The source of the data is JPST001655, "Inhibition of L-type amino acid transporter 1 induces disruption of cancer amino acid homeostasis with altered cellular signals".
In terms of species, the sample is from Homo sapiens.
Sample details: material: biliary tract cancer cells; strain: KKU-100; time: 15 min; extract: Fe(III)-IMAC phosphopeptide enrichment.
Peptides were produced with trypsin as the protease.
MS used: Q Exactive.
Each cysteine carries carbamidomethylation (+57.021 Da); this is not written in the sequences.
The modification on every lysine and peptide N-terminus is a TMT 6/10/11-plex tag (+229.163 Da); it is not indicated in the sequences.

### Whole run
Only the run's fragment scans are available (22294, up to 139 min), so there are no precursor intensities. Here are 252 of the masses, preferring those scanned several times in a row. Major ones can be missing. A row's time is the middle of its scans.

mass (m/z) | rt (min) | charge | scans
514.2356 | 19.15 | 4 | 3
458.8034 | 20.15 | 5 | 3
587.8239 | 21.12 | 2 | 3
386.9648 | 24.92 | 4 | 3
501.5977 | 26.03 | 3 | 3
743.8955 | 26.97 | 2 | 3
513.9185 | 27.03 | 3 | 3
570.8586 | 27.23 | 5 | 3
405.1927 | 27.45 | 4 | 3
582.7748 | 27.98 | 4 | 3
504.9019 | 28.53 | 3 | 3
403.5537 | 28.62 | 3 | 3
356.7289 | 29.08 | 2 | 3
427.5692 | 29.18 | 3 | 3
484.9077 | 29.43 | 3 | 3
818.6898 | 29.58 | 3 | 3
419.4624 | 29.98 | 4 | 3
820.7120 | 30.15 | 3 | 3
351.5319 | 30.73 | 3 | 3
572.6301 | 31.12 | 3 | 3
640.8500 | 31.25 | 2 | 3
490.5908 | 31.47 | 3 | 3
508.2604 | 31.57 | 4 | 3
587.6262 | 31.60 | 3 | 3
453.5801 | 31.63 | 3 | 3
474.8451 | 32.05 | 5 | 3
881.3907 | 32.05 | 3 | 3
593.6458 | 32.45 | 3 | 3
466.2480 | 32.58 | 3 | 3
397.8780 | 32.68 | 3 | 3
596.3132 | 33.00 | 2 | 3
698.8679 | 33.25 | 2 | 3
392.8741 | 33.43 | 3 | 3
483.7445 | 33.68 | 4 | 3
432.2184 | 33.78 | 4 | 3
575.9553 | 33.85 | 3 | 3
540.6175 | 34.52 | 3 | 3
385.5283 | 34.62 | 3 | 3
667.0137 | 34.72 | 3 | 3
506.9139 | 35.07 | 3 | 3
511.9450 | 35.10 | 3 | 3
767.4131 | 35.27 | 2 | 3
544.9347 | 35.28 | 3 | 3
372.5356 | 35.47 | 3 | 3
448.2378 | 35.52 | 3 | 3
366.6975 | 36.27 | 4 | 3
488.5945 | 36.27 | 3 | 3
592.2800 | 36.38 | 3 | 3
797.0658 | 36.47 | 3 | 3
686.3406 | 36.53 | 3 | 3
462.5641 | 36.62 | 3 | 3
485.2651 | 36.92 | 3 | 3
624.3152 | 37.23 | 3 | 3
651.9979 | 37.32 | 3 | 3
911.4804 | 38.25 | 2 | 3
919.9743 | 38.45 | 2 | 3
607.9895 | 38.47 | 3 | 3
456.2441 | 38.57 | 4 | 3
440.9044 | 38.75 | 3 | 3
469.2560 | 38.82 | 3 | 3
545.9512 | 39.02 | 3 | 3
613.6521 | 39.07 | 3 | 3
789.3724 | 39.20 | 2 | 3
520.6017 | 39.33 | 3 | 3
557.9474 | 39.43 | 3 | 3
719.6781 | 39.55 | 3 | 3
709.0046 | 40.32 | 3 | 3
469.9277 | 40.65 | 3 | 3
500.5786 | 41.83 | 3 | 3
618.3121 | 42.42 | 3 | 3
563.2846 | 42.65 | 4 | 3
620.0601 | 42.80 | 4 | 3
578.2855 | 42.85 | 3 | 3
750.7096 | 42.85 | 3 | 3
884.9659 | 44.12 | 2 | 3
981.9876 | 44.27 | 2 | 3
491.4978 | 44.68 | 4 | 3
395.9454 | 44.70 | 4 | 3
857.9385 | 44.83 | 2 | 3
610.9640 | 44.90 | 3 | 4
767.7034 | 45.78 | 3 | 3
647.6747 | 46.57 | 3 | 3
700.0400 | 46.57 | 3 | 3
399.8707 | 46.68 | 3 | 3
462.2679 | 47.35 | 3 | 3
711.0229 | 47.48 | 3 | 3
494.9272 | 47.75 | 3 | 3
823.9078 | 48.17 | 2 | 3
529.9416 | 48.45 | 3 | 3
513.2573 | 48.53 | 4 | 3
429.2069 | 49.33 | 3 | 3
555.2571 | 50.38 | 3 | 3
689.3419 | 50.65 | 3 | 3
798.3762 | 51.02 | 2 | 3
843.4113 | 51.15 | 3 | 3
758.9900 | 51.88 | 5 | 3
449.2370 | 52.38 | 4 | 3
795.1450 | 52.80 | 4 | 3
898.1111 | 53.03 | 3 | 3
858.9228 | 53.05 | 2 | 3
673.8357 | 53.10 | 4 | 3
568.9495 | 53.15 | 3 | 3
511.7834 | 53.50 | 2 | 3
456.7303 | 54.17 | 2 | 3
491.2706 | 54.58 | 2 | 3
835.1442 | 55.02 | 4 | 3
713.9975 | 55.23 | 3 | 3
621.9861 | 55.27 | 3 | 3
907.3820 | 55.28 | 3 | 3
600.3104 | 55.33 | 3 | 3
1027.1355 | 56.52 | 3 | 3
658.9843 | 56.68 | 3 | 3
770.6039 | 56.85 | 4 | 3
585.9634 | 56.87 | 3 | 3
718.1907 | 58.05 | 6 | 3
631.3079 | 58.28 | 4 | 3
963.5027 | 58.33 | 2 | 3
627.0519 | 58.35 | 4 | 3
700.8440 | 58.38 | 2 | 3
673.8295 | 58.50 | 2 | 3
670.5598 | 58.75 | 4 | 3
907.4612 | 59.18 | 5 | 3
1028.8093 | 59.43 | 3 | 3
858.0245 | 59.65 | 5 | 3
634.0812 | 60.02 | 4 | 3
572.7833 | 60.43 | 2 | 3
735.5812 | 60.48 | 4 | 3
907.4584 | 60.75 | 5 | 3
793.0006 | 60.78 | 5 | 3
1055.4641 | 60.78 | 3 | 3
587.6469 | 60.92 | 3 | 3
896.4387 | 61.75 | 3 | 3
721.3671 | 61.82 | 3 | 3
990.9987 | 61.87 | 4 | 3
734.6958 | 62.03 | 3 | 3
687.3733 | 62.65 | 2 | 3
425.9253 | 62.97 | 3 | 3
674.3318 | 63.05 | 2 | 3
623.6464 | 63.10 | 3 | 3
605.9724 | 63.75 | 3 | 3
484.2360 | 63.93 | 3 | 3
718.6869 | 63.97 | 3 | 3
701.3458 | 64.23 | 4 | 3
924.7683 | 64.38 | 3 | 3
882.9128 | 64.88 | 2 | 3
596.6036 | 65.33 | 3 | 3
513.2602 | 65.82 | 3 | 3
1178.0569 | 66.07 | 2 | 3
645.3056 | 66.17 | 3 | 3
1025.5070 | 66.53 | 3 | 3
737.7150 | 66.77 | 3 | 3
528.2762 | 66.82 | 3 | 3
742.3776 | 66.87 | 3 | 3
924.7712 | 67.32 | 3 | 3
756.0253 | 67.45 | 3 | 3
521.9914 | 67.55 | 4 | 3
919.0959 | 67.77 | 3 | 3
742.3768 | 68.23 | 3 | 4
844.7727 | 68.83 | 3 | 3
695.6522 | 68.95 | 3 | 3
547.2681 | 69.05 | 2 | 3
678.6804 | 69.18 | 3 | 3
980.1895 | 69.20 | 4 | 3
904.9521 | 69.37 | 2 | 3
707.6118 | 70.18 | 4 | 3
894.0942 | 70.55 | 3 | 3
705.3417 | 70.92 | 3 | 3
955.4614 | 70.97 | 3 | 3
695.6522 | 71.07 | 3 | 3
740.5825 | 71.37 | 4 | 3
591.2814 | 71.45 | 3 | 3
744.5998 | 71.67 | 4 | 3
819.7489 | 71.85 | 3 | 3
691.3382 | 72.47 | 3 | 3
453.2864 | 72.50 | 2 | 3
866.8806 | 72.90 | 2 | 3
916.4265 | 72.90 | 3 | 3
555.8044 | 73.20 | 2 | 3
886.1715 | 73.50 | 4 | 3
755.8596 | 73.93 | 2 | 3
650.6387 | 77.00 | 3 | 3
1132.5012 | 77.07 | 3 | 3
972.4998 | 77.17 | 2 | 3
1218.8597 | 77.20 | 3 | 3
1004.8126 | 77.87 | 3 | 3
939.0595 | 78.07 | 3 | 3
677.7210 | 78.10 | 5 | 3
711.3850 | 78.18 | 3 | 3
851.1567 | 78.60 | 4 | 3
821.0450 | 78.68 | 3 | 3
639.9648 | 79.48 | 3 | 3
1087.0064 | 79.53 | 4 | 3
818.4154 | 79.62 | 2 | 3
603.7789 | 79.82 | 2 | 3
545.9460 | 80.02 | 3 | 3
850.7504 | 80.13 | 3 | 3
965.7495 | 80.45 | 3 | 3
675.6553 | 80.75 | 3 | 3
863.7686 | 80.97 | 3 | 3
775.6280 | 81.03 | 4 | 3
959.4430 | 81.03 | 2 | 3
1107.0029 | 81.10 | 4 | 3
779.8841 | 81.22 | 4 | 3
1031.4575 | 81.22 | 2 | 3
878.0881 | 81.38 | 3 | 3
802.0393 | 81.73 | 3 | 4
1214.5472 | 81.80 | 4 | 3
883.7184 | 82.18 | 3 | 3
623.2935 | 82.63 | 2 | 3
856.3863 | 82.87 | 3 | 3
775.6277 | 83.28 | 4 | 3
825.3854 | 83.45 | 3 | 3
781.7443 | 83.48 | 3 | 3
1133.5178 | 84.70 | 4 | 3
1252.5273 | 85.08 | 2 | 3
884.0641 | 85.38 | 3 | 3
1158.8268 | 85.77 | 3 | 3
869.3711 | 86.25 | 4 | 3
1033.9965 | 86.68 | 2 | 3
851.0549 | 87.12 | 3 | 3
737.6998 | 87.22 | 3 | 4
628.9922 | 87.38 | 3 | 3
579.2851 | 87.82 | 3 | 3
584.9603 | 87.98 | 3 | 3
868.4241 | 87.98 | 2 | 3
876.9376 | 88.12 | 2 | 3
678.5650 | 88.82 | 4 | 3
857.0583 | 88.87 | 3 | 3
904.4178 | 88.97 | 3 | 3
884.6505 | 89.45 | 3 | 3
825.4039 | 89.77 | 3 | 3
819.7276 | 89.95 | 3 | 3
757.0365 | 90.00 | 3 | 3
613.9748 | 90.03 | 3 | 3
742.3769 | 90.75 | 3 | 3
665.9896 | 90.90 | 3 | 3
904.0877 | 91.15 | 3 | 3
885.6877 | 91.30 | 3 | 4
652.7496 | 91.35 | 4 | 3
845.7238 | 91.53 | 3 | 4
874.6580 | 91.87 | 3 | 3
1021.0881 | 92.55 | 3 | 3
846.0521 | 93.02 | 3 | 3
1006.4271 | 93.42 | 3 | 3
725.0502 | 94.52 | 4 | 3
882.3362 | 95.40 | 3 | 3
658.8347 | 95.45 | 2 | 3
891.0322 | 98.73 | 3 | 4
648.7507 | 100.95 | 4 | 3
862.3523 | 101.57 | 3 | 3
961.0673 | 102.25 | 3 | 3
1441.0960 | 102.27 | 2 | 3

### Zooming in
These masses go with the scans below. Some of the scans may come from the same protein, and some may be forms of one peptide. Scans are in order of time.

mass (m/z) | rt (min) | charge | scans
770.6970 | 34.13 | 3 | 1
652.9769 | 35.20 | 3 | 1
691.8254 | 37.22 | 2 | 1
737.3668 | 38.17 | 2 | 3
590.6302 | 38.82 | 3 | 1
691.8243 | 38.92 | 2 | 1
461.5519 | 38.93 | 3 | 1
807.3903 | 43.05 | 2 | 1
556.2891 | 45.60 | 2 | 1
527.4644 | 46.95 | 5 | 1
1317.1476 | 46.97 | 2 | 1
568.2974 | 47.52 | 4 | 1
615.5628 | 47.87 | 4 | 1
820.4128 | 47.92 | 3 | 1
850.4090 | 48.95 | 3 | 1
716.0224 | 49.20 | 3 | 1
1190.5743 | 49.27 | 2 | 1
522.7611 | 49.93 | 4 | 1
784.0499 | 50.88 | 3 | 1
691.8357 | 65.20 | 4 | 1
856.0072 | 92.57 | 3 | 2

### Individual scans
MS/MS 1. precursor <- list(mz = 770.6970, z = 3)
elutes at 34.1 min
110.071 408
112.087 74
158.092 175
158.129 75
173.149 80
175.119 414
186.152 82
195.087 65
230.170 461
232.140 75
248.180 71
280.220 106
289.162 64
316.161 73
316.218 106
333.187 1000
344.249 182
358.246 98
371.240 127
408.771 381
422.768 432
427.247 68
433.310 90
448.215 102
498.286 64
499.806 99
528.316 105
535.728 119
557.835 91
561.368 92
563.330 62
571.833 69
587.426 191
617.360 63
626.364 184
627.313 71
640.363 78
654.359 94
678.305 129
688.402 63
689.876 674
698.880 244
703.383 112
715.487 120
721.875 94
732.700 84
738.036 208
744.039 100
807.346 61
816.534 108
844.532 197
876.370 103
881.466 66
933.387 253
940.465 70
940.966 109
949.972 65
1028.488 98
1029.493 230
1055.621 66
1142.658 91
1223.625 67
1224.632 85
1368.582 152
Labelled peaks: 110.071 = immonium H, 112.087 = immonium R-NH3, 158.092 = y1-NH3, 175.119 = y1, 195.087 = internal HG, 230.170 = tag ion, 232.140 = y2, 316.161 = y3-NH3, 333.187 = y3, 358.246 = b2²⁺, 422.768 = b3²⁺, 448.215 = y4, 499.806 = b5²⁺, 528.316 = b6²⁺, 535.728 = y10-H3PO4²⁺, 571.833 = b7²⁺, 587.426 = b1, 640.363 = b8²⁺, 678.305 = y6, 703.383 = b10-H3PO4²⁺, 715.487 = b2, 738.036 = prec-H3PO4³⁺, 807.346 = y7, 816.534 = a3, 844.532 = b3, 876.370 = y8-H3PO4, 933.387 = y9-H3PO4, 940.465 = b14-H3PO4²⁺, 940.966 = b14-H3PO4²⁺ M+1, 1055.621 = b6, 1142.658 = b7, 1368.582 = y14-H3PO4
Top candidate: KQEPGGSHGS[+79.9663]ETEDTGR (confidence 99%)
Source protein: G patch domain-containing protein 8 (GPATCH8, Q9UKJ3)

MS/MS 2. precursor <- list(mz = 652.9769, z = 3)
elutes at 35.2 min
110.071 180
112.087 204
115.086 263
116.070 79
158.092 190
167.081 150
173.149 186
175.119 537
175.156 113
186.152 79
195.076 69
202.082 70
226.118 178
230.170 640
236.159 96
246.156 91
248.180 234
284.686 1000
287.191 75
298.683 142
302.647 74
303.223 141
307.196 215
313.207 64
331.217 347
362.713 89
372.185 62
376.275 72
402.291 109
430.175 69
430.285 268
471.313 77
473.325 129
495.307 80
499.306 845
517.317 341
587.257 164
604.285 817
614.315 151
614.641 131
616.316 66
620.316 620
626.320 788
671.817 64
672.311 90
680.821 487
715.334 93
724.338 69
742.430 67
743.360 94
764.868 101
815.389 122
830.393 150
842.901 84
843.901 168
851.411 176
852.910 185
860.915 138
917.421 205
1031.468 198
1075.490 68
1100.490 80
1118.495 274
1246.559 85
Labelled peaks: 112.087 = immonium R-NH3, 158.092 = y1-NH3, 175.119 = y1, 202.082 = internal SN, 226.118 = internal PQ, 230.170 = tag ion, 246.156 = y2, 302.647 = y5²⁺, 303.223 = a1, 331.217 = b1, 372.185 = y6-NH3²⁺, 402.291 = a2, 430.175 = internal PTCA, 430.285 = b2, 499.306 = b3-H3PO4, 587.257 = y5-NH3, 604.285 = y5, 620.316 = prec-H3PO4³⁺, 671.817 = y12-H2O²⁺, 672.311 = y12-NH3²⁺, 680.821 = y12²⁺, 715.334 = y13-H3PO4²⁺, 743.360 = y6-NH3, 764.868 = y14-H3PO4²⁺, 830.393 = y7-NH3, 917.421 = y8-NH3, 1031.468 = y9-NH3, 1118.495 = y10-NH3, 1246.559 = y11-NH3
Top candidate: TVS[+79.9663]PQSNSSRPTCAR (confidence 90%)
Source protein: Splicing factor, arginine/serine-rich 19 (SCAF1, Q9H7N4)

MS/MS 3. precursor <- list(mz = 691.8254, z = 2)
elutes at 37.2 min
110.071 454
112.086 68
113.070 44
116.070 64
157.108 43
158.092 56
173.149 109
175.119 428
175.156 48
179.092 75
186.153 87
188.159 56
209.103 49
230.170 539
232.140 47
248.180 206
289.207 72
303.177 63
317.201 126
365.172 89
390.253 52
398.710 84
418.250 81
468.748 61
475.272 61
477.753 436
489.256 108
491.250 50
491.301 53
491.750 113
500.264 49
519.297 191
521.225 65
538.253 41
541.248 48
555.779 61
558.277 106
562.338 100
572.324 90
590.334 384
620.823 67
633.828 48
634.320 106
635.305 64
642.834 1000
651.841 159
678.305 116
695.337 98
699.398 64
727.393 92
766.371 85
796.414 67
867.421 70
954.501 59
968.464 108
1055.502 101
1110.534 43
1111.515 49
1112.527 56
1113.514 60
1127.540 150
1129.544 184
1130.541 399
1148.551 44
Labelled peaks: 110.071 = immonium H, 112.086 = immonium R-NH3, 157.108 = y1-H2O, 158.092 = y1-NH3, 175.119 = y1, 209.103 = internal AH, 230.170 = tag ion, 289.207 = a1, 303.177 = y2, 317.201 = b1, 390.253 = a2, 398.710 = b6-H3PO4²⁺, 418.250 = b2, 489.256 = y3, 491.301 = a3, 491.750 = b7-H3PO4²⁺, 519.297 = b3, 555.779 = b8-H3PO4²⁺, 558.277 = y4-H3PO4, 562.338 = a4, 572.324 = b4-H2O, 590.334 = b4, 642.834 = prec-H3PO4²⁺, 695.337 = y5-H3PO4, 699.398 = a5, 727.393 = b5, 766.371 = y6-H3PO4, 796.414 = b6-H3PO4, 867.421 = y7-H3PO4, 968.464 = y8-H3PO4
Top candidate: STTAHS[+79.9663]WQR (confidence 99%)
Source protein: G patch domain-containing protein 8 (GPATCH8, Q9UKJ3)

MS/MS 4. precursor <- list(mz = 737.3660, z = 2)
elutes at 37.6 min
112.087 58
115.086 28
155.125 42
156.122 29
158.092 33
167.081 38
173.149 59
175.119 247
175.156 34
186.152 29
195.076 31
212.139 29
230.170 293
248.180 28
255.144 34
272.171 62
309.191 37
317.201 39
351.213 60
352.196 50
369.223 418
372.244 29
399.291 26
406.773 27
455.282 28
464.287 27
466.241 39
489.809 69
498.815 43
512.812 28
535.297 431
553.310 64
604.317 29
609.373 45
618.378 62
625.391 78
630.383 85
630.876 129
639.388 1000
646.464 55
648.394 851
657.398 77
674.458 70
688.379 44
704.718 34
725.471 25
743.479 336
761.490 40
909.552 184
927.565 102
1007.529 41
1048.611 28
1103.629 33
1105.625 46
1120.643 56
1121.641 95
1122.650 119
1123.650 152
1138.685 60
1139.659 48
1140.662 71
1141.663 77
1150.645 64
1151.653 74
Labelled peaks: 112.087 = immonium R-NH3, 158.092 = y1-NH3, 175.119 = y1, 230.170 = tag ion, 255.144 = y2-NH3, 272.171 = y2, 317.201 = b1, 351.213 = y3-H2O, 352.196 = y3-NH3, 369.223 = y3, 535.297 = y5-H3PO4, 646.464 = a2, 674.458 = b2, 688.379 = prec-H3PO4²⁺, 743.479 = b3-H3PO4, 1007.529 = b5-H3PO4
Top candidate: SKS[+79.9663]PS[+79.9663]PPR (confidence 99%)
Source protein: Apoptotic chromatin condensation inducer in the nucleus (ACIN1, Q9UKV3)

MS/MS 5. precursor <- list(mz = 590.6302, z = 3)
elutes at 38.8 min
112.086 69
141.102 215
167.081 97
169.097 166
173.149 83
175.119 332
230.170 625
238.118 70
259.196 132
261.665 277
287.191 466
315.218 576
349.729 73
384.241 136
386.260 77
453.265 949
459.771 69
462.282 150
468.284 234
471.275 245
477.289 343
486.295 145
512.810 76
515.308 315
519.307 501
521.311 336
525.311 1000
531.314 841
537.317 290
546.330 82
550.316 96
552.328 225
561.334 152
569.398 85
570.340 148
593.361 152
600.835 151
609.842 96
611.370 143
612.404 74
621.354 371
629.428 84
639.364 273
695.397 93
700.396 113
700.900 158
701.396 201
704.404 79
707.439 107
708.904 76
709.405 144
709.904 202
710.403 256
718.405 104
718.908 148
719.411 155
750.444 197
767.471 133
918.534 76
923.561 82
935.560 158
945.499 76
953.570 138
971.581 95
Labelled peaks: 112.086 = immonium R-NH3, 175.119 = y1, 230.170 = tag ion, 259.196 = a1, 287.191 = b1, 315.218 = y3²⁺, 349.729 = y4-H3PO4²⁺, 384.241 = b2, 453.265 = b3-H3PO4, 477.289 = y7-H3PO4²⁺, 512.810 = y8-H3PO4²⁺, 550.316 = b4-H3PO4, 561.334 = y9-H3PO4²⁺, 612.404 = y3-NH3, 621.354 = b5-H3PO4, 629.428 = y3, 718.405 = b6-H3PO4, 953.570 = y7-H3PO4
Top candidate: GPS[+79.9663]PAPASS[+79.9663]PKR (confidence 95%)
Source protein: Splicing factor, arginine/serine-rich 19 (SCAF1, Q9H7N4)

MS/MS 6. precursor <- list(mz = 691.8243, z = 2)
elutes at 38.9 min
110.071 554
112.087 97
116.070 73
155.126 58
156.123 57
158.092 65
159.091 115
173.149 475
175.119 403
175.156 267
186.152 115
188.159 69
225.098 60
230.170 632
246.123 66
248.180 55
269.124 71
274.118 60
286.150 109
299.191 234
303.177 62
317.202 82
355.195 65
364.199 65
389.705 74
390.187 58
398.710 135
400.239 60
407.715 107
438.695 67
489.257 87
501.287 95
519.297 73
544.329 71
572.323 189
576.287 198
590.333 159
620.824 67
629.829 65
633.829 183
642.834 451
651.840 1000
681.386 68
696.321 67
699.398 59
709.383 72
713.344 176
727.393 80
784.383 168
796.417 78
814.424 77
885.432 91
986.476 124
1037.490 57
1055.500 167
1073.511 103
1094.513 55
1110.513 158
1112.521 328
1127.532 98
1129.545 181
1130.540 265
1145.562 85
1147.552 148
The same precursor as scan 3, but 2 min later. A modification may sit on another residue here, which would move the fragments between the two sites. Shared peaks include scan 3's y1, y2 and y3.
Labelled peaks: 110.071 = immonium H, 112.087 = immonium R-NH3, 158.092 = y1-NH3, 159.091 = immonium W, 175.119 = y1, 230.170 = tag ion, 286.150 = y2-NH3, 303.177 = y2, 355.195 = b5-H3PO4²⁺, 398.710 = b6-H3PO4²⁺, 400.239 = b2-H3PO4, 438.695 = b6-H2O²⁺, 489.257 = y3, 501.287 = b3-H3PO4, 572.323 = b4-H3PO4, 576.287 = y4, 642.834 = prec-H3PO4²⁺, 696.321 = y5-NH3, 709.383 = b5-H3PO4, 713.344 = y5, 784.383 = y6, 796.417 = b6-H3PO4, 885.432 = y7, 986.476 = y8
Top candidate: S[+79.9663]TTAHSWQR (confidence 90%); or ST[+79.9663]TAHSWQR (confidence 5%)
Source protein: G patch domain-containing protein 8 (GPATCH8, Q9UKJ3)

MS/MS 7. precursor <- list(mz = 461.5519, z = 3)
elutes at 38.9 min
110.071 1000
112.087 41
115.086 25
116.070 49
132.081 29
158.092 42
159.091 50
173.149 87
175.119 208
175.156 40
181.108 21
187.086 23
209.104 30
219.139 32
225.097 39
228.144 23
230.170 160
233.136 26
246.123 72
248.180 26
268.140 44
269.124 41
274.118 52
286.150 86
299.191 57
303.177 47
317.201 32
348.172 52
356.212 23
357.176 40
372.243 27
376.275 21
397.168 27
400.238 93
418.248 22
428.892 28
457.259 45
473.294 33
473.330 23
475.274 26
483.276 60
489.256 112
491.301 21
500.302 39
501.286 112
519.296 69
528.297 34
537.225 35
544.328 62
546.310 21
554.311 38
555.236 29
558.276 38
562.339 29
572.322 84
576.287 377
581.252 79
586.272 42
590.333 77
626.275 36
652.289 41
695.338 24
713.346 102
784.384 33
Labelled peaks: 110.071 = immonium H, 112.087 = immonium R-NH3, 158.092 = y1-NH3, 159.091 = immonium W, 175.119 = y1, 181.108 = internal AH-CO, 209.104 = internal AH, 225.097 = internal HS, 230.170 = tag ion, 246.123 = internal SW-CO, 274.118 = internal SW, 286.150 = y2-NH3, 303.177 = y2, 348.172 = y5-H2O²⁺, 357.176 = y5²⁺, 397.168 = b1, 400.238 = b2-H3PO4, 428.892 = prec-H3PO4³⁺, 489.256 = y3, 501.286 = b3-H3PO4, 558.276 = y4-H2O, 572.322 = b4-H3PO4, 576.287 = y4, 581.252 = b3-H2O, 652.289 = b4-H2O, 695.338 = y5-H2O, 713.346 = y5, 784.384 = y6
Top candidate: S[+79.9663]TTAHSWQR (confidence 50%); or ST[+79.9663]TAHSWQR (confidence 30%); or STT[+79.9663]AHSWQR (confidence 20%)
Source protein: G patch domain-containing protein 8 (GPATCH8, Q9UKJ3)

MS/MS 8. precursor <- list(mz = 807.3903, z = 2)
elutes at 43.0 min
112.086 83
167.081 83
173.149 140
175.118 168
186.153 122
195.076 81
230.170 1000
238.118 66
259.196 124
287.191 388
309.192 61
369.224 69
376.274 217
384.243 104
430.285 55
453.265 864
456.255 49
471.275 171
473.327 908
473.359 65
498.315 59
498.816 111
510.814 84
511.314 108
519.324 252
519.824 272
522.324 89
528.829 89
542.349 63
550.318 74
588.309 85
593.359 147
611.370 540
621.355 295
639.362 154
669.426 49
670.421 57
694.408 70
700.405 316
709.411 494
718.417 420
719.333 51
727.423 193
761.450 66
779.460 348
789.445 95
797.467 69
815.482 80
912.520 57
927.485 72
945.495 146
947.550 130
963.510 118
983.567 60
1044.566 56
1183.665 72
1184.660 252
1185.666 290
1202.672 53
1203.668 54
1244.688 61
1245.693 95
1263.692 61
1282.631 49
Against scan 5, the neutral mass is about 156.10 Da lighter. Recurring here: scan 5's b1 and b2. Shifted by that mass: that scan's y3 to 473.327 (y2 here).
Labelled peaks: 230.170 = tag ion, 259.196 = a1, 287.191 = b1, 376.274 = y1, 384.243 = b2, 453.265 = b3-H3PO4, 473.327 = y2, 542.349 = y3-H3PO4, 550.318 = b4-H3PO4, 621.355 = b5-H3PO4, 719.333 = b5, 789.445 = b7-H3PO4, 797.467 = y6-H3PO4
Top candidate: GPS[+79.9663]PAPASS[+79.9663]PK (confidence 95%)
Source protein: Splicing factor, arginine/serine-rich 19 (SCAF1, Q9H7N4)

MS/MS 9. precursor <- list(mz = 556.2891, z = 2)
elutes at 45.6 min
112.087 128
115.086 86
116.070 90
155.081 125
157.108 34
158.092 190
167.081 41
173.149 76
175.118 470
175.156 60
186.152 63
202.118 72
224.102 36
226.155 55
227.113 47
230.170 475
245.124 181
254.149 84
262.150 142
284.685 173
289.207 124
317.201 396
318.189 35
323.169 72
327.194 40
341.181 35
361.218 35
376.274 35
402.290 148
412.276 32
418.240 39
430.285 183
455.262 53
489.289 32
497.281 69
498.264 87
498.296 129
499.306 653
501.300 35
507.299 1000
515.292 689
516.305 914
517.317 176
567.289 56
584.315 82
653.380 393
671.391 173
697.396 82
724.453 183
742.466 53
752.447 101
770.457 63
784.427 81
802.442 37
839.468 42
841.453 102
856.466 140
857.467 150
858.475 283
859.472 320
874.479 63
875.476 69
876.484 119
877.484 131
Labelled peaks: 112.087 = immonium R-NH3, 155.081 = internal PG, 157.108 = y1-H2O, 158.092 = y1-NH3, 175.118 = y1, 230.170 = tag ion, 245.124 = y2-NH3, 254.149 = internal PGV, 262.150 = y2, 289.207 = a1, 317.201 = b1, 341.181 = internal PGVS, 361.218 = y3, 402.290 = a2, 412.276 = b2-H2O, 418.240 = y4, 430.285 = b2, 497.281 = y5-H2O, 498.264 = y5-NH3, 499.306 = b3-H3PO4, 507.299 = prec-H3PO4²⁺, 515.292 = y5, 584.315 = y6-H3PO4, 653.380 = b5-H3PO4, 697.396 = y7-H3PO4, 752.447 = b6-H3PO4
Top candidate: SLS[+79.9663]PGVSR (confidence 99%)
Source protein: Apoptotic chromatin condensation inducer in the nucleus (ACIN1, Q9UKV3)

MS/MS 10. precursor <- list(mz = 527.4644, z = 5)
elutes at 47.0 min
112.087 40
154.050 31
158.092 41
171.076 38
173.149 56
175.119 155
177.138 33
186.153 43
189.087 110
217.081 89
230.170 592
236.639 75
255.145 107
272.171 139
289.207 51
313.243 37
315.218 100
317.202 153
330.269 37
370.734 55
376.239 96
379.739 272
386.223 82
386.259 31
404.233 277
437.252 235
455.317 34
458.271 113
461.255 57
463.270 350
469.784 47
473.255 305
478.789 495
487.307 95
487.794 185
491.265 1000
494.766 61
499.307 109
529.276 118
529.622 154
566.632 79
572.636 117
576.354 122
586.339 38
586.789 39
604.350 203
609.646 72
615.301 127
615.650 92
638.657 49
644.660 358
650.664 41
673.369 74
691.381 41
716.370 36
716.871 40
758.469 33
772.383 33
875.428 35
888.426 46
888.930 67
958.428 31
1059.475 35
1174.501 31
Labelled peaks: 112.087 = immonium R-NH3, 158.092 = y1-NH3, 175.119 = y1, 189.087 = internal SE-CO, 217.081 = internal SE, 230.170 = tag ion, 255.145 = y2-NH3, 272.171 = y2, 289.207 = a1, 315.218 = y3²⁺, 317.202 = b1, 370.734 = y4-H2O²⁺, 376.239 = a2, 379.739 = y4²⁺, 386.223 = b2-H2O, 404.233 = b2, 437.252 = y5²⁺, 455.317 = internal KP, 463.270 = a3, 473.255 = b3-H2O, 487.307 = internal EK, 491.265 = b3, 494.766 = y6²⁺, 529.276 = y7-H3PO4²⁺, 576.354 = a4, 586.339 = b4-H2O, 586.789 = y8-H3PO4²⁺, 604.350 = b4, 615.301 = y9-H3PO4²⁺, 673.369 = b5-H2O, 691.381 = b5, 758.469 = y4
Top candidate: SSSISEEKGDS[+79.9663]DDEKPR (confidence 99%)
Source protein: Apoptotic chromatin condensation inducer in the nucleus (ACIN1, Q9UKV3)

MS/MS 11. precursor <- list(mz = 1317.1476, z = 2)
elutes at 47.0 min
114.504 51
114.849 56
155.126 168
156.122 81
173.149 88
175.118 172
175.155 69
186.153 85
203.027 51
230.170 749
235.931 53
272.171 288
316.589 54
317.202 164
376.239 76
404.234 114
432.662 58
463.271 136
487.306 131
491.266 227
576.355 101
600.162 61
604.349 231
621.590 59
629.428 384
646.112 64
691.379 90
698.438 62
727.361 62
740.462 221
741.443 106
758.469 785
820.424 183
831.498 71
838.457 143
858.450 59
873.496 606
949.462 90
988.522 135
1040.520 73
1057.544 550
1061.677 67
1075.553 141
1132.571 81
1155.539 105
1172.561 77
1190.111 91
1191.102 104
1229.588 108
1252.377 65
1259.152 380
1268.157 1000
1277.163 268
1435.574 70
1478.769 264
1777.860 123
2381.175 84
Same neutral mass as scan 10, at another charge and at about the same time. The peaks in common include that scan's b1, b2, b3, b4, b5, y1, y2 and y4.
Labelled peaks: 175.118 = y1, 230.170 = tag ion, 272.171 = y2, 317.202 = b1, 376.239 = a2, 404.234 = b2, 463.271 = a3, 487.306 = internal EK, 491.266 = b3, 576.355 = a4, 604.349 = b4, 629.428 = y3, 691.379 = b5, 740.462 = y4-H2O, 741.443 = y4-NH3, 758.469 = y4, 820.424 = b6, 858.450 = y11-H3PO4²⁺, 873.496 = y5, 949.462 = b7, 988.522 = y6, 1057.544 = y7-H3PO4, 1132.571 = b15-H3PO4²⁺, 1172.561 = y8-H3PO4, 1229.588 = y9-H3PO4, 1268.157 = prec-H3PO4²⁺, 1478.769 = b10
Top candidate: SSSISEEKGDS[+79.9663]DDEKPR (confidence 99%)
Source protein: Apoptotic chromatin condensation inducer in the nucleus (ACIN1, Q9UKV3)

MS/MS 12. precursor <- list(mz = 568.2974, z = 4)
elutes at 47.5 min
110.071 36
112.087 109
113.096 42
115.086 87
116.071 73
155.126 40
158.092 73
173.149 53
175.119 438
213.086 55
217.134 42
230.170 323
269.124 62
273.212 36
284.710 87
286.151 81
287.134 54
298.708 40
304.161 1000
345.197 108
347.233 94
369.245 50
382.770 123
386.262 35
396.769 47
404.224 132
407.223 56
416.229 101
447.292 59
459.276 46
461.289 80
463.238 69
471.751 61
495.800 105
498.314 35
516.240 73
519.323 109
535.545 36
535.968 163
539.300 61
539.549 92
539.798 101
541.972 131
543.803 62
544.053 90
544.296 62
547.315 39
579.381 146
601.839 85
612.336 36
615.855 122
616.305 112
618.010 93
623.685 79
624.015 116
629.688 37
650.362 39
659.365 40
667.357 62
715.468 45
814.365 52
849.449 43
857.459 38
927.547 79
Labelled peaks: 112.087 = immonium R-NH3, 158.092 = y1-NH3, 175.119 = y1, 230.170 = tag ion, 286.151 = y2-H2O, 287.134 = y2-NH3, 304.161 = y2, 345.197 = b1, 471.751 = b6-H3PO4²⁺, 516.240 = y4, 543.803 = prec-H3PO4⁴⁺, 544.053 = prec-H3PO4⁴⁺ M+1, 615.855 = y8²⁺, 715.468 = internal PFLK, 927.547 = internal PFLKPD
Top candidate: DRESRS[+79.9663]PFLKPDER (confidence 90%); or DRES[+79.9663]RSPFLKPDER (confidence 5%)
Source protein: Splicing factor, arginine/serine-rich 19 (SCAF1, Q9H7N4)

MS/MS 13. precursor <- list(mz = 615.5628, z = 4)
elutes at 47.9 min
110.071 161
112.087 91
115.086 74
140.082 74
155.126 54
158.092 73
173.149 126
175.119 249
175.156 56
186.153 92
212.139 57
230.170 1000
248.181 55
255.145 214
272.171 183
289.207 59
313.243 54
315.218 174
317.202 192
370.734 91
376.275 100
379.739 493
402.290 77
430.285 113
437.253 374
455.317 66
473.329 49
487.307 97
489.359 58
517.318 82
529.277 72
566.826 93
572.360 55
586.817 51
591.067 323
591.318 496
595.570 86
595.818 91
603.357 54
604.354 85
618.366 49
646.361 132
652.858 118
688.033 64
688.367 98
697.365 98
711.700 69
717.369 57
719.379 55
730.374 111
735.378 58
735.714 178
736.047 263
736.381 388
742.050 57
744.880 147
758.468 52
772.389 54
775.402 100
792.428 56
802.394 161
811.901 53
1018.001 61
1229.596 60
Compared with scan 11, the neutral mass is about 174.06 Da lighter. Shared peaks include scan 11's b1, y1, y2 and y4. Moved by the same mass: that scan's b4 to 430.285 (b2 here), b5 to 517.318 (b3 here), b6 to 646.361 (b4 here), b7 to 775.402 (b5 here).
Labelled peaks: 112.087 = immonium R-NH3, 158.092 = y1-NH3, 175.119 = y1, 230.170 = tag ion, 255.145 = y2-NH3, 272.171 = y2, 289.207 = a1, 315.218 = y3²⁺, 317.202 = b1, 370.734 = y4-H2O²⁺, 379.739 = y4²⁺, 402.290 = a2, 430.285 = b2, 437.253 = y5²⁺, 455.317 = internal KP, 487.307 = internal EK, 517.318 = b3, 529.277 = y7-H3PO4²⁺, 591.067 = prec-H3PO4⁴⁺, 591.318 = prec-H3PO4⁴⁺ M+1, 618.366 = a4, 646.361 = b4, 652.858 = b8²⁺, 744.880 = b10-H3PO4²⁺, 758.468 = y4, 775.402 = b5, 802.394 = b11-H3PO4²⁺, 1229.596 = y9-H3PO4
Top candidate: SISEEKGDS[+79.9663]DDEKPR (confidence 99%)
Source protein: Apoptotic chromatin condensation inducer in the nucleus (ACIN1, Q9UKV3)

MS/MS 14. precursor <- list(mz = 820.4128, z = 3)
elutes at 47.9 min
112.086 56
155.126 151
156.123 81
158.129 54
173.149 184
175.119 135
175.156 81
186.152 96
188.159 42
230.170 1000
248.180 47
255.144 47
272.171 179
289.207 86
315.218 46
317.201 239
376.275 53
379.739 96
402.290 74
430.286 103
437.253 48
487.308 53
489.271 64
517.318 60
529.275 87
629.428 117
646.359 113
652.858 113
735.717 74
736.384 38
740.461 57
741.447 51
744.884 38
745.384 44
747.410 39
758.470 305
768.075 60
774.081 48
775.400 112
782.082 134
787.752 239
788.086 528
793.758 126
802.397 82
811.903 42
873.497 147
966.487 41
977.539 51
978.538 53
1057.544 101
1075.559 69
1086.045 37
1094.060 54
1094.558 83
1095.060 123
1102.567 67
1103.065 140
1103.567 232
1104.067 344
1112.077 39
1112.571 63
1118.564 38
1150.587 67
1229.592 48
The same neutral mass as scan 13, in a different charge state and at about the same time. Shared peaks include that scan's b5, b8²⁺, y1, y2, y3²⁺, y4, y4²⁺ and y5²⁺.
Labelled peaks: 112.086 = immonium R-NH3, 175.119 = y1, 230.170 = tag ion, 255.144 = y2-NH3, 272.171 = y2, 289.207 = a1, 315.218 = y3²⁺, 317.201 = b1, 379.739 = y4²⁺, 402.290 = a2, 430.286 = b2, 437.253 = y5²⁺, 517.318 = b3, 529.275 = y7-H3PO4²⁺, 629.428 = y3, 646.359 = b4, 652.858 = b8²⁺, 740.461 = y4-H2O, 741.447 = y4-NH3, 744.884 = b10-H3PO4²⁺, 745.384 = b10-H3PO4²⁺ M+1, 747.410 = a5, 758.470 = y4, 775.400 = b5, 787.752 = prec-H3PO4³⁺, 788.086 = prec-H3PO4³⁺ M+1, 802.397 = b11-H3PO4²⁺, 873.497 = y5, 966.487 = y13-H3PO4²⁺, 1057.544 = y7-H3PO4, 1094.060 = b14-H3PO4²⁺, 1094.558 = b14-H3PO4²⁺ M+1, 1095.060 = b14-H3PO4²⁺ M+2, 1229.592 = y9-H3PO4
Top candidate: SISEEKGDS[+79.9663]DDEKPR (confidence 99%)
Source protein: Apoptotic chromatin condensation inducer in the nucleus (ACIN1, Q9UKV3)

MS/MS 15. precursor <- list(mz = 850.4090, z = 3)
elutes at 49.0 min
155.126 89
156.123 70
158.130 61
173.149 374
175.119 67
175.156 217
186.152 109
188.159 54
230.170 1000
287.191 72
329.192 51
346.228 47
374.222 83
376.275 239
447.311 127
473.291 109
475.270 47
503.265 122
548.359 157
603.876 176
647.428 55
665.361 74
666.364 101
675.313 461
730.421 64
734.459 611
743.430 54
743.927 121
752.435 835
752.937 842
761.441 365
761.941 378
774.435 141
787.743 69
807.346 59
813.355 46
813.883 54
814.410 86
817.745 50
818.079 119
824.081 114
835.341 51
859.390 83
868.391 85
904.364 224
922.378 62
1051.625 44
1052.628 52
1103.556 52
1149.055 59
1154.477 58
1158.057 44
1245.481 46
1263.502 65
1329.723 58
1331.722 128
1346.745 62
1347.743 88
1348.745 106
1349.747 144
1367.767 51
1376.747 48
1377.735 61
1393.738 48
Labelled peaks: 230.170 = tag ion, 287.191 = b1, 346.228 = a2, 374.222 = b2, 376.275 = y1, 447.311 = y2, 475.270 = a3, 503.265 = b3, 548.359 = y3, 647.428 = y4, 675.313 = b5, 734.459 = y5, 807.346 = a6, 835.341 = b6, 904.364 = b7-H3PO4, 1245.481 = b10-H3PO4
Top candidate: GSEGDCS[+79.9663]PEDKNSVTAK with an M+1 precursor (confidence 65%); or GSEGDCSPEDKN[+0.9840]S[+79.9663]VTAK (confidence 20%); or GSEGDCSPEDKNS[+79.9663]VTAK with an M+1 precursor (confidence 15%)
Source protein: G patch domain-containing protein 8 (GPATCH8, Q9UKJ3)

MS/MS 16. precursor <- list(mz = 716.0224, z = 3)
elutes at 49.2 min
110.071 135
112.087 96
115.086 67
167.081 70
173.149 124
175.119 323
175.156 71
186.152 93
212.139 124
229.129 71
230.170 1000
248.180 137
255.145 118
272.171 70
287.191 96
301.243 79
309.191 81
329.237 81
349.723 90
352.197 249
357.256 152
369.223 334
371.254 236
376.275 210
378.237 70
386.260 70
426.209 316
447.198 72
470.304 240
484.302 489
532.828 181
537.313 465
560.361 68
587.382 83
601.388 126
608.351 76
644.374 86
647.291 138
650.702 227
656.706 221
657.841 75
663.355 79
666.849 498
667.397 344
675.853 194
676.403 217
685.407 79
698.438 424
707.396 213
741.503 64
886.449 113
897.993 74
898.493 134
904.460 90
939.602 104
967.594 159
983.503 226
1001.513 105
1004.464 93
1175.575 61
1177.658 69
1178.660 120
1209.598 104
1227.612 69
Labelled peaks: 112.087 = immonium R-NH3, 175.119 = y1, 230.170 = tag ion, 255.145 = y2-NH3, 272.171 = y2, 287.191 = b1, 352.197 = y3-NH3, 369.223 = y3, 371.254 = b3²⁺, 484.302 = b5²⁺, 532.828 = b6²⁺, 537.313 = y5, 644.374 = b9-H3PO4²⁺, 663.355 = y7-H3PO4, 741.503 = b3, 939.602 = a5, 967.594 = b5
Top candidate: GPKPEPPGS[+79.9663]GS[+79.9663]PAPPR (confidence 99%)
Source protein: G patch domain-containing protein 8 (GPATCH8, Q9UKJ3)

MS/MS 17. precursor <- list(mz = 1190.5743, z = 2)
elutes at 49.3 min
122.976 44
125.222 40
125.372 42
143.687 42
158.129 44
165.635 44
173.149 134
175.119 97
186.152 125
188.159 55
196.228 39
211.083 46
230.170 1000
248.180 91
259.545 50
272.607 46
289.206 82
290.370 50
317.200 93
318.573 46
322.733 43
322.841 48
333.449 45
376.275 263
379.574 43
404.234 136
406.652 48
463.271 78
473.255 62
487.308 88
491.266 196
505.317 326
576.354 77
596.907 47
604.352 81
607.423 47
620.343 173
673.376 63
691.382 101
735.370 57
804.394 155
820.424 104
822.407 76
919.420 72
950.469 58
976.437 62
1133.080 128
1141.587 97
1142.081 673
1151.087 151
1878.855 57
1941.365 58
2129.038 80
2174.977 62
Compared with scan 11, this peptide measures about 253.15 Da lighter. Shared peaks include scan 11's b1, b2, b3, b4, b5 and b6. Moved by the same mass: that scan's y3 to 376.275 (y1 here), y4 to 505.317 (y2 here), y5 to 620.343 (y3 here), y6 to 735.370 (y4 here).
Labelled peaks: 230.170 = tag ion, 289.206 = a1, 317.200 = b1, 376.275 = y1, 404.234 = b2, 463.271 = a3, 473.255 = b3-H2O, 487.308 = y2-H2O, 491.266 = b3, 505.317 = y2, 576.354 = a4, 604.352 = b4, 620.343 = y3, 673.376 = b5-H2O, 691.382 = b5, 735.370 = y4, 804.394 = y5-H3PO4, 820.424 = b6, 919.420 = y6-H3PO4, 976.437 = y7-H3PO4, 1141.587 = prec-H3PO4²⁺
Top candidate: SSSISEEKGDS[+79.9663]DDEK (confidence 99%)
Source protein: Apoptotic chromatin condensation inducer in the nucleus (ACIN1, Q9UKV3)

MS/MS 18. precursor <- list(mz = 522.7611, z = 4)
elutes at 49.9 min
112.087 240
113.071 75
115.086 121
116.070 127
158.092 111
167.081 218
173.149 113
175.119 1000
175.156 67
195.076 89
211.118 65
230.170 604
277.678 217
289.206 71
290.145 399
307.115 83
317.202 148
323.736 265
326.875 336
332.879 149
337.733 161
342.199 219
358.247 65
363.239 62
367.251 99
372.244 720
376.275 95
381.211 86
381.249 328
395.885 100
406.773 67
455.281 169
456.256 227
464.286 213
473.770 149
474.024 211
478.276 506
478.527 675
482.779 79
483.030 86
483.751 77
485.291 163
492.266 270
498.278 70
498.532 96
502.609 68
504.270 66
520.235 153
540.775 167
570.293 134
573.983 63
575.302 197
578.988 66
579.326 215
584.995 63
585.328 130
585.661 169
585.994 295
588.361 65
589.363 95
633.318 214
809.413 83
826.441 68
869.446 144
Labelled peaks: 112.087 = immonium R-NH3, 158.092 = y1-NH3, 175.119 = y1, 230.170 = tag ion, 289.206 = a1, 290.145 = y2, 317.202 = b1, 337.733 = b2²⁺, 372.244 = b3-H3PO4²⁺, 483.751 = y8-NH3²⁺, 492.266 = y8²⁺, 504.270 = b5-H3PO4²⁺, 520.235 = y4, 575.302 = y10-H3PO4²⁺, 633.318 = y5, 869.446 = y7-NH3
Top candidate: SKS[+79.9663]PS[+79.9663]PPRLTEDR (confidence 99%)
Source protein: Apoptotic chromatin condensation inducer in the nucleus (ACIN1, Q9UKV3)

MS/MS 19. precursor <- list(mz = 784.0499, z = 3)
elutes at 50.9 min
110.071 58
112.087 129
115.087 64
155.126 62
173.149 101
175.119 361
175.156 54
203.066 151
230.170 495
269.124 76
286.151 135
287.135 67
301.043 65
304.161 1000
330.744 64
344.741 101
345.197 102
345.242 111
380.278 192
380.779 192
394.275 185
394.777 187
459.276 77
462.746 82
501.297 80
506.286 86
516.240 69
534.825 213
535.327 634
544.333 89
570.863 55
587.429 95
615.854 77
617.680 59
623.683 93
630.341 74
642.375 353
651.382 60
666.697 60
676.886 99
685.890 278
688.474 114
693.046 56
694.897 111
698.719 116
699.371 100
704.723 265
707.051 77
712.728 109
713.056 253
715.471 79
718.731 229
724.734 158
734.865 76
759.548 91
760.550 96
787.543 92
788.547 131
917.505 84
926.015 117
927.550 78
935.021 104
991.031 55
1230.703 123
Relative to scan 12, the neutral mass is about 79.97 Da heavier. Shared peaks include scan 12's b1, y1, y2, y4 and y8²⁺.
Labelled peaks: 112.087 = immonium R-NH3, 175.119 = y1, 230.170 = tag ion, 286.151 = y2-H2O, 287.135 = y2-NH3, 304.161 = y2, 345.197 = b1, 501.297 = b2, 516.240 = y4, 615.854 = y8²⁺, 630.341 = b3, 715.471 = internal PFLK, 927.550 = internal PFLKPD, 1230.703 = y8
Top candidate: DRES[+79.9663]RS[+79.9663]PFLKPDER (confidence 99%)
Source protein: Splicing factor, arginine/serine-rich 19 (SCAF1, Q9H7N4)

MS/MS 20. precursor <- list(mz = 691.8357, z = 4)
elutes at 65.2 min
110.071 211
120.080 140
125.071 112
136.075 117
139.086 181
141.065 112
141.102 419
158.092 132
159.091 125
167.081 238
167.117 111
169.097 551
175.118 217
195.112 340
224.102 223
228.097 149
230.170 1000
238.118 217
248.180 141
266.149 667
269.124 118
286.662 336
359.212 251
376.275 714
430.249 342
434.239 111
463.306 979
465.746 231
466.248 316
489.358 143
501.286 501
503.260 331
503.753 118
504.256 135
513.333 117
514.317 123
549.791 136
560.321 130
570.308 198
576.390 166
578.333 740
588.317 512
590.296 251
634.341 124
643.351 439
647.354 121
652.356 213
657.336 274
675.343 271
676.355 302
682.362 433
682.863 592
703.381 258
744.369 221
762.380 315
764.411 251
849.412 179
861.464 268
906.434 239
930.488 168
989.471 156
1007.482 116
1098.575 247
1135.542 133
Labelled peaks: 141.102 = internal PA-CO, 159.091 = immonium W, 167.117 = internal PP-CO, 169.097 = internal PA, 195.112 = internal PP, 230.170 = tag ion, 266.149 = internal PAP, 359.212 = b1, 376.275 = y1, 430.249 = b2, 434.239 = internal PAPPA, 463.306 = y2, 465.746 = y6-H3PO4²⁺, 501.286 = b3, 549.791 = y8-H3PO4²⁺, 560.321 = y3-H2O, 570.308 = b4-H2O, 578.333 = y3, 588.317 = b4, 647.354 = a5, 657.336 = b5-H2O, 675.343 = b5, 682.362 = y11-H3PO4²⁺, 682.863 = y11-H3PO4²⁺ M+1, 744.369 = b6-H2O, 762.380 = b6, 764.411 = y4, 849.412 = b7, 861.464 = y5, 906.434 = b8, 930.488 = y6-H3PO4, 989.471 = b9-H2O, 1007.482 = b9, 1098.575 = y8-H3PO4, 1135.542 = b10
Top candidate: EAASSSSGTQPAPPAPAS[+79.9663]PWDSK (confidence 99%)
Source protein: Splicing factor, arginine/serine-rich 19 (SCAF1, Q9H7N4)

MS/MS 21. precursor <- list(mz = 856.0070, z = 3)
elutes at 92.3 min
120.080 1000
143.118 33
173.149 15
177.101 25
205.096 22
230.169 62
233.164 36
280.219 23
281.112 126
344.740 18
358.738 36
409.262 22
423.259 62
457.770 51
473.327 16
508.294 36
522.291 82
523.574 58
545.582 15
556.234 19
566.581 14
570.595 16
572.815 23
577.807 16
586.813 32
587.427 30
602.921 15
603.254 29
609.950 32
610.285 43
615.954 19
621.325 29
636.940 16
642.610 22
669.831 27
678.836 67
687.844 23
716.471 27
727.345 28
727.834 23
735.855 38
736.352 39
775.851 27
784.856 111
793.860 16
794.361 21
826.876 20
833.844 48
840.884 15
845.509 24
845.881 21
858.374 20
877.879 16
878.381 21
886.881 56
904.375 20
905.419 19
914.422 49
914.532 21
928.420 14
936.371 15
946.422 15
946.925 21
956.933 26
Labelled peaks: none made
Top candidate: unassigned

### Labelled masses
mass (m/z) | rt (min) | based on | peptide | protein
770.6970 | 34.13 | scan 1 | KQEPGGSHGS[+79.9663]ETEDTGR | GPATCH8
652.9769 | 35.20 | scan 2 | TVS[+79.9663]PQSNSSRPTCAR | SCAF1
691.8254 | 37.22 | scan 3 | STTAHS[+79.9663]WQR | GPATCH8
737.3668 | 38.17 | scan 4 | SKS[+79.9663]PS[+79.9663]PPR | ACIN1
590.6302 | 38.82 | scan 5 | GPS[+79.9663]PAPASS[+79.9663]PKR | SCAF1
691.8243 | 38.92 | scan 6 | S[+79.9663]TTAHSWQR (site uncertain) | GPATCH8
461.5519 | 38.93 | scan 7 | S[+79.9663]TTAHSWQR (site uncertain) | GPATCH8
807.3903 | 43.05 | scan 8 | GPS[+79.9663]PAPASS[+79.9663]PK | SCAF1
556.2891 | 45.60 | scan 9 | SLS[+79.9663]PGVSR | ACIN1
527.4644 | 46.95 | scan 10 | SSSISEEKGDS[+79.9663]DDEKPR | ACIN1
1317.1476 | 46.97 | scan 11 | SSSISEEKGDS[+79.9663]DDEKPR | ACIN1
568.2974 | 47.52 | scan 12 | DRESRS[+79.9663]PFLKPDER (site uncertain) | SCAF1
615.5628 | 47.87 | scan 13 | SISEEKGDS[+79.9663]DDEKPR | ACIN1
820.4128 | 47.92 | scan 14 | SISEEKGDS[+79.9663]DDEKPR | ACIN1
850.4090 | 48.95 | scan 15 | GSEGDCS[+79.9663]PEDKNSVTAK with an M+1 precursor (modification uncertain) | GPATCH8
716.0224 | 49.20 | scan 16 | GPKPEPPGS[+79.9663]GS[+79.9663]PAPPR | GPATCH8
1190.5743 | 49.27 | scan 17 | SSSISEEKGDS[+79.9663]DDEK | ACIN1
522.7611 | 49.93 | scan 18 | SKS[+79.9663]PS[+79.9663]PPRLTEDR | ACIN1
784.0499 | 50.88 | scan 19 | DRES[+79.9663]RS[+79.9663]PFLKPDER | SCAF1
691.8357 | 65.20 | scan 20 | EAASSSSGTQPAPPAPAS[+79.9663]PWDSK | SCAF1
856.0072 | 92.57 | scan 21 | not assigned | -

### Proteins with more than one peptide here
- Scans 1, 3, 6, 7, 15 and 16: 4 peptides of G patch domain-containing protein 8 (GPATCH8, Q9UKJ3). These scans cover residues 644-660, 730-745, 976-984 and 1075-1091 of its 1502 residues.
- Scans 2, 5, 8, 12, 19 and 20: 5 peptides of Splicing factor, arginine/serine-rich 19 (SCAF1, Q9H7N4). These scans cover residues 159-173, 531-553, 717-728 and 869-882 of its 1312 residues.
- Scans 4, 9, 10, 11, 13, 14, 17 and 18: 6 peptides of Apoptotic chromatin condensation inducer in the nucleus (ACIN1, Q9UKV3). These scans cover residues 206-222, 384-396 and 655-662 of its 1341 residues.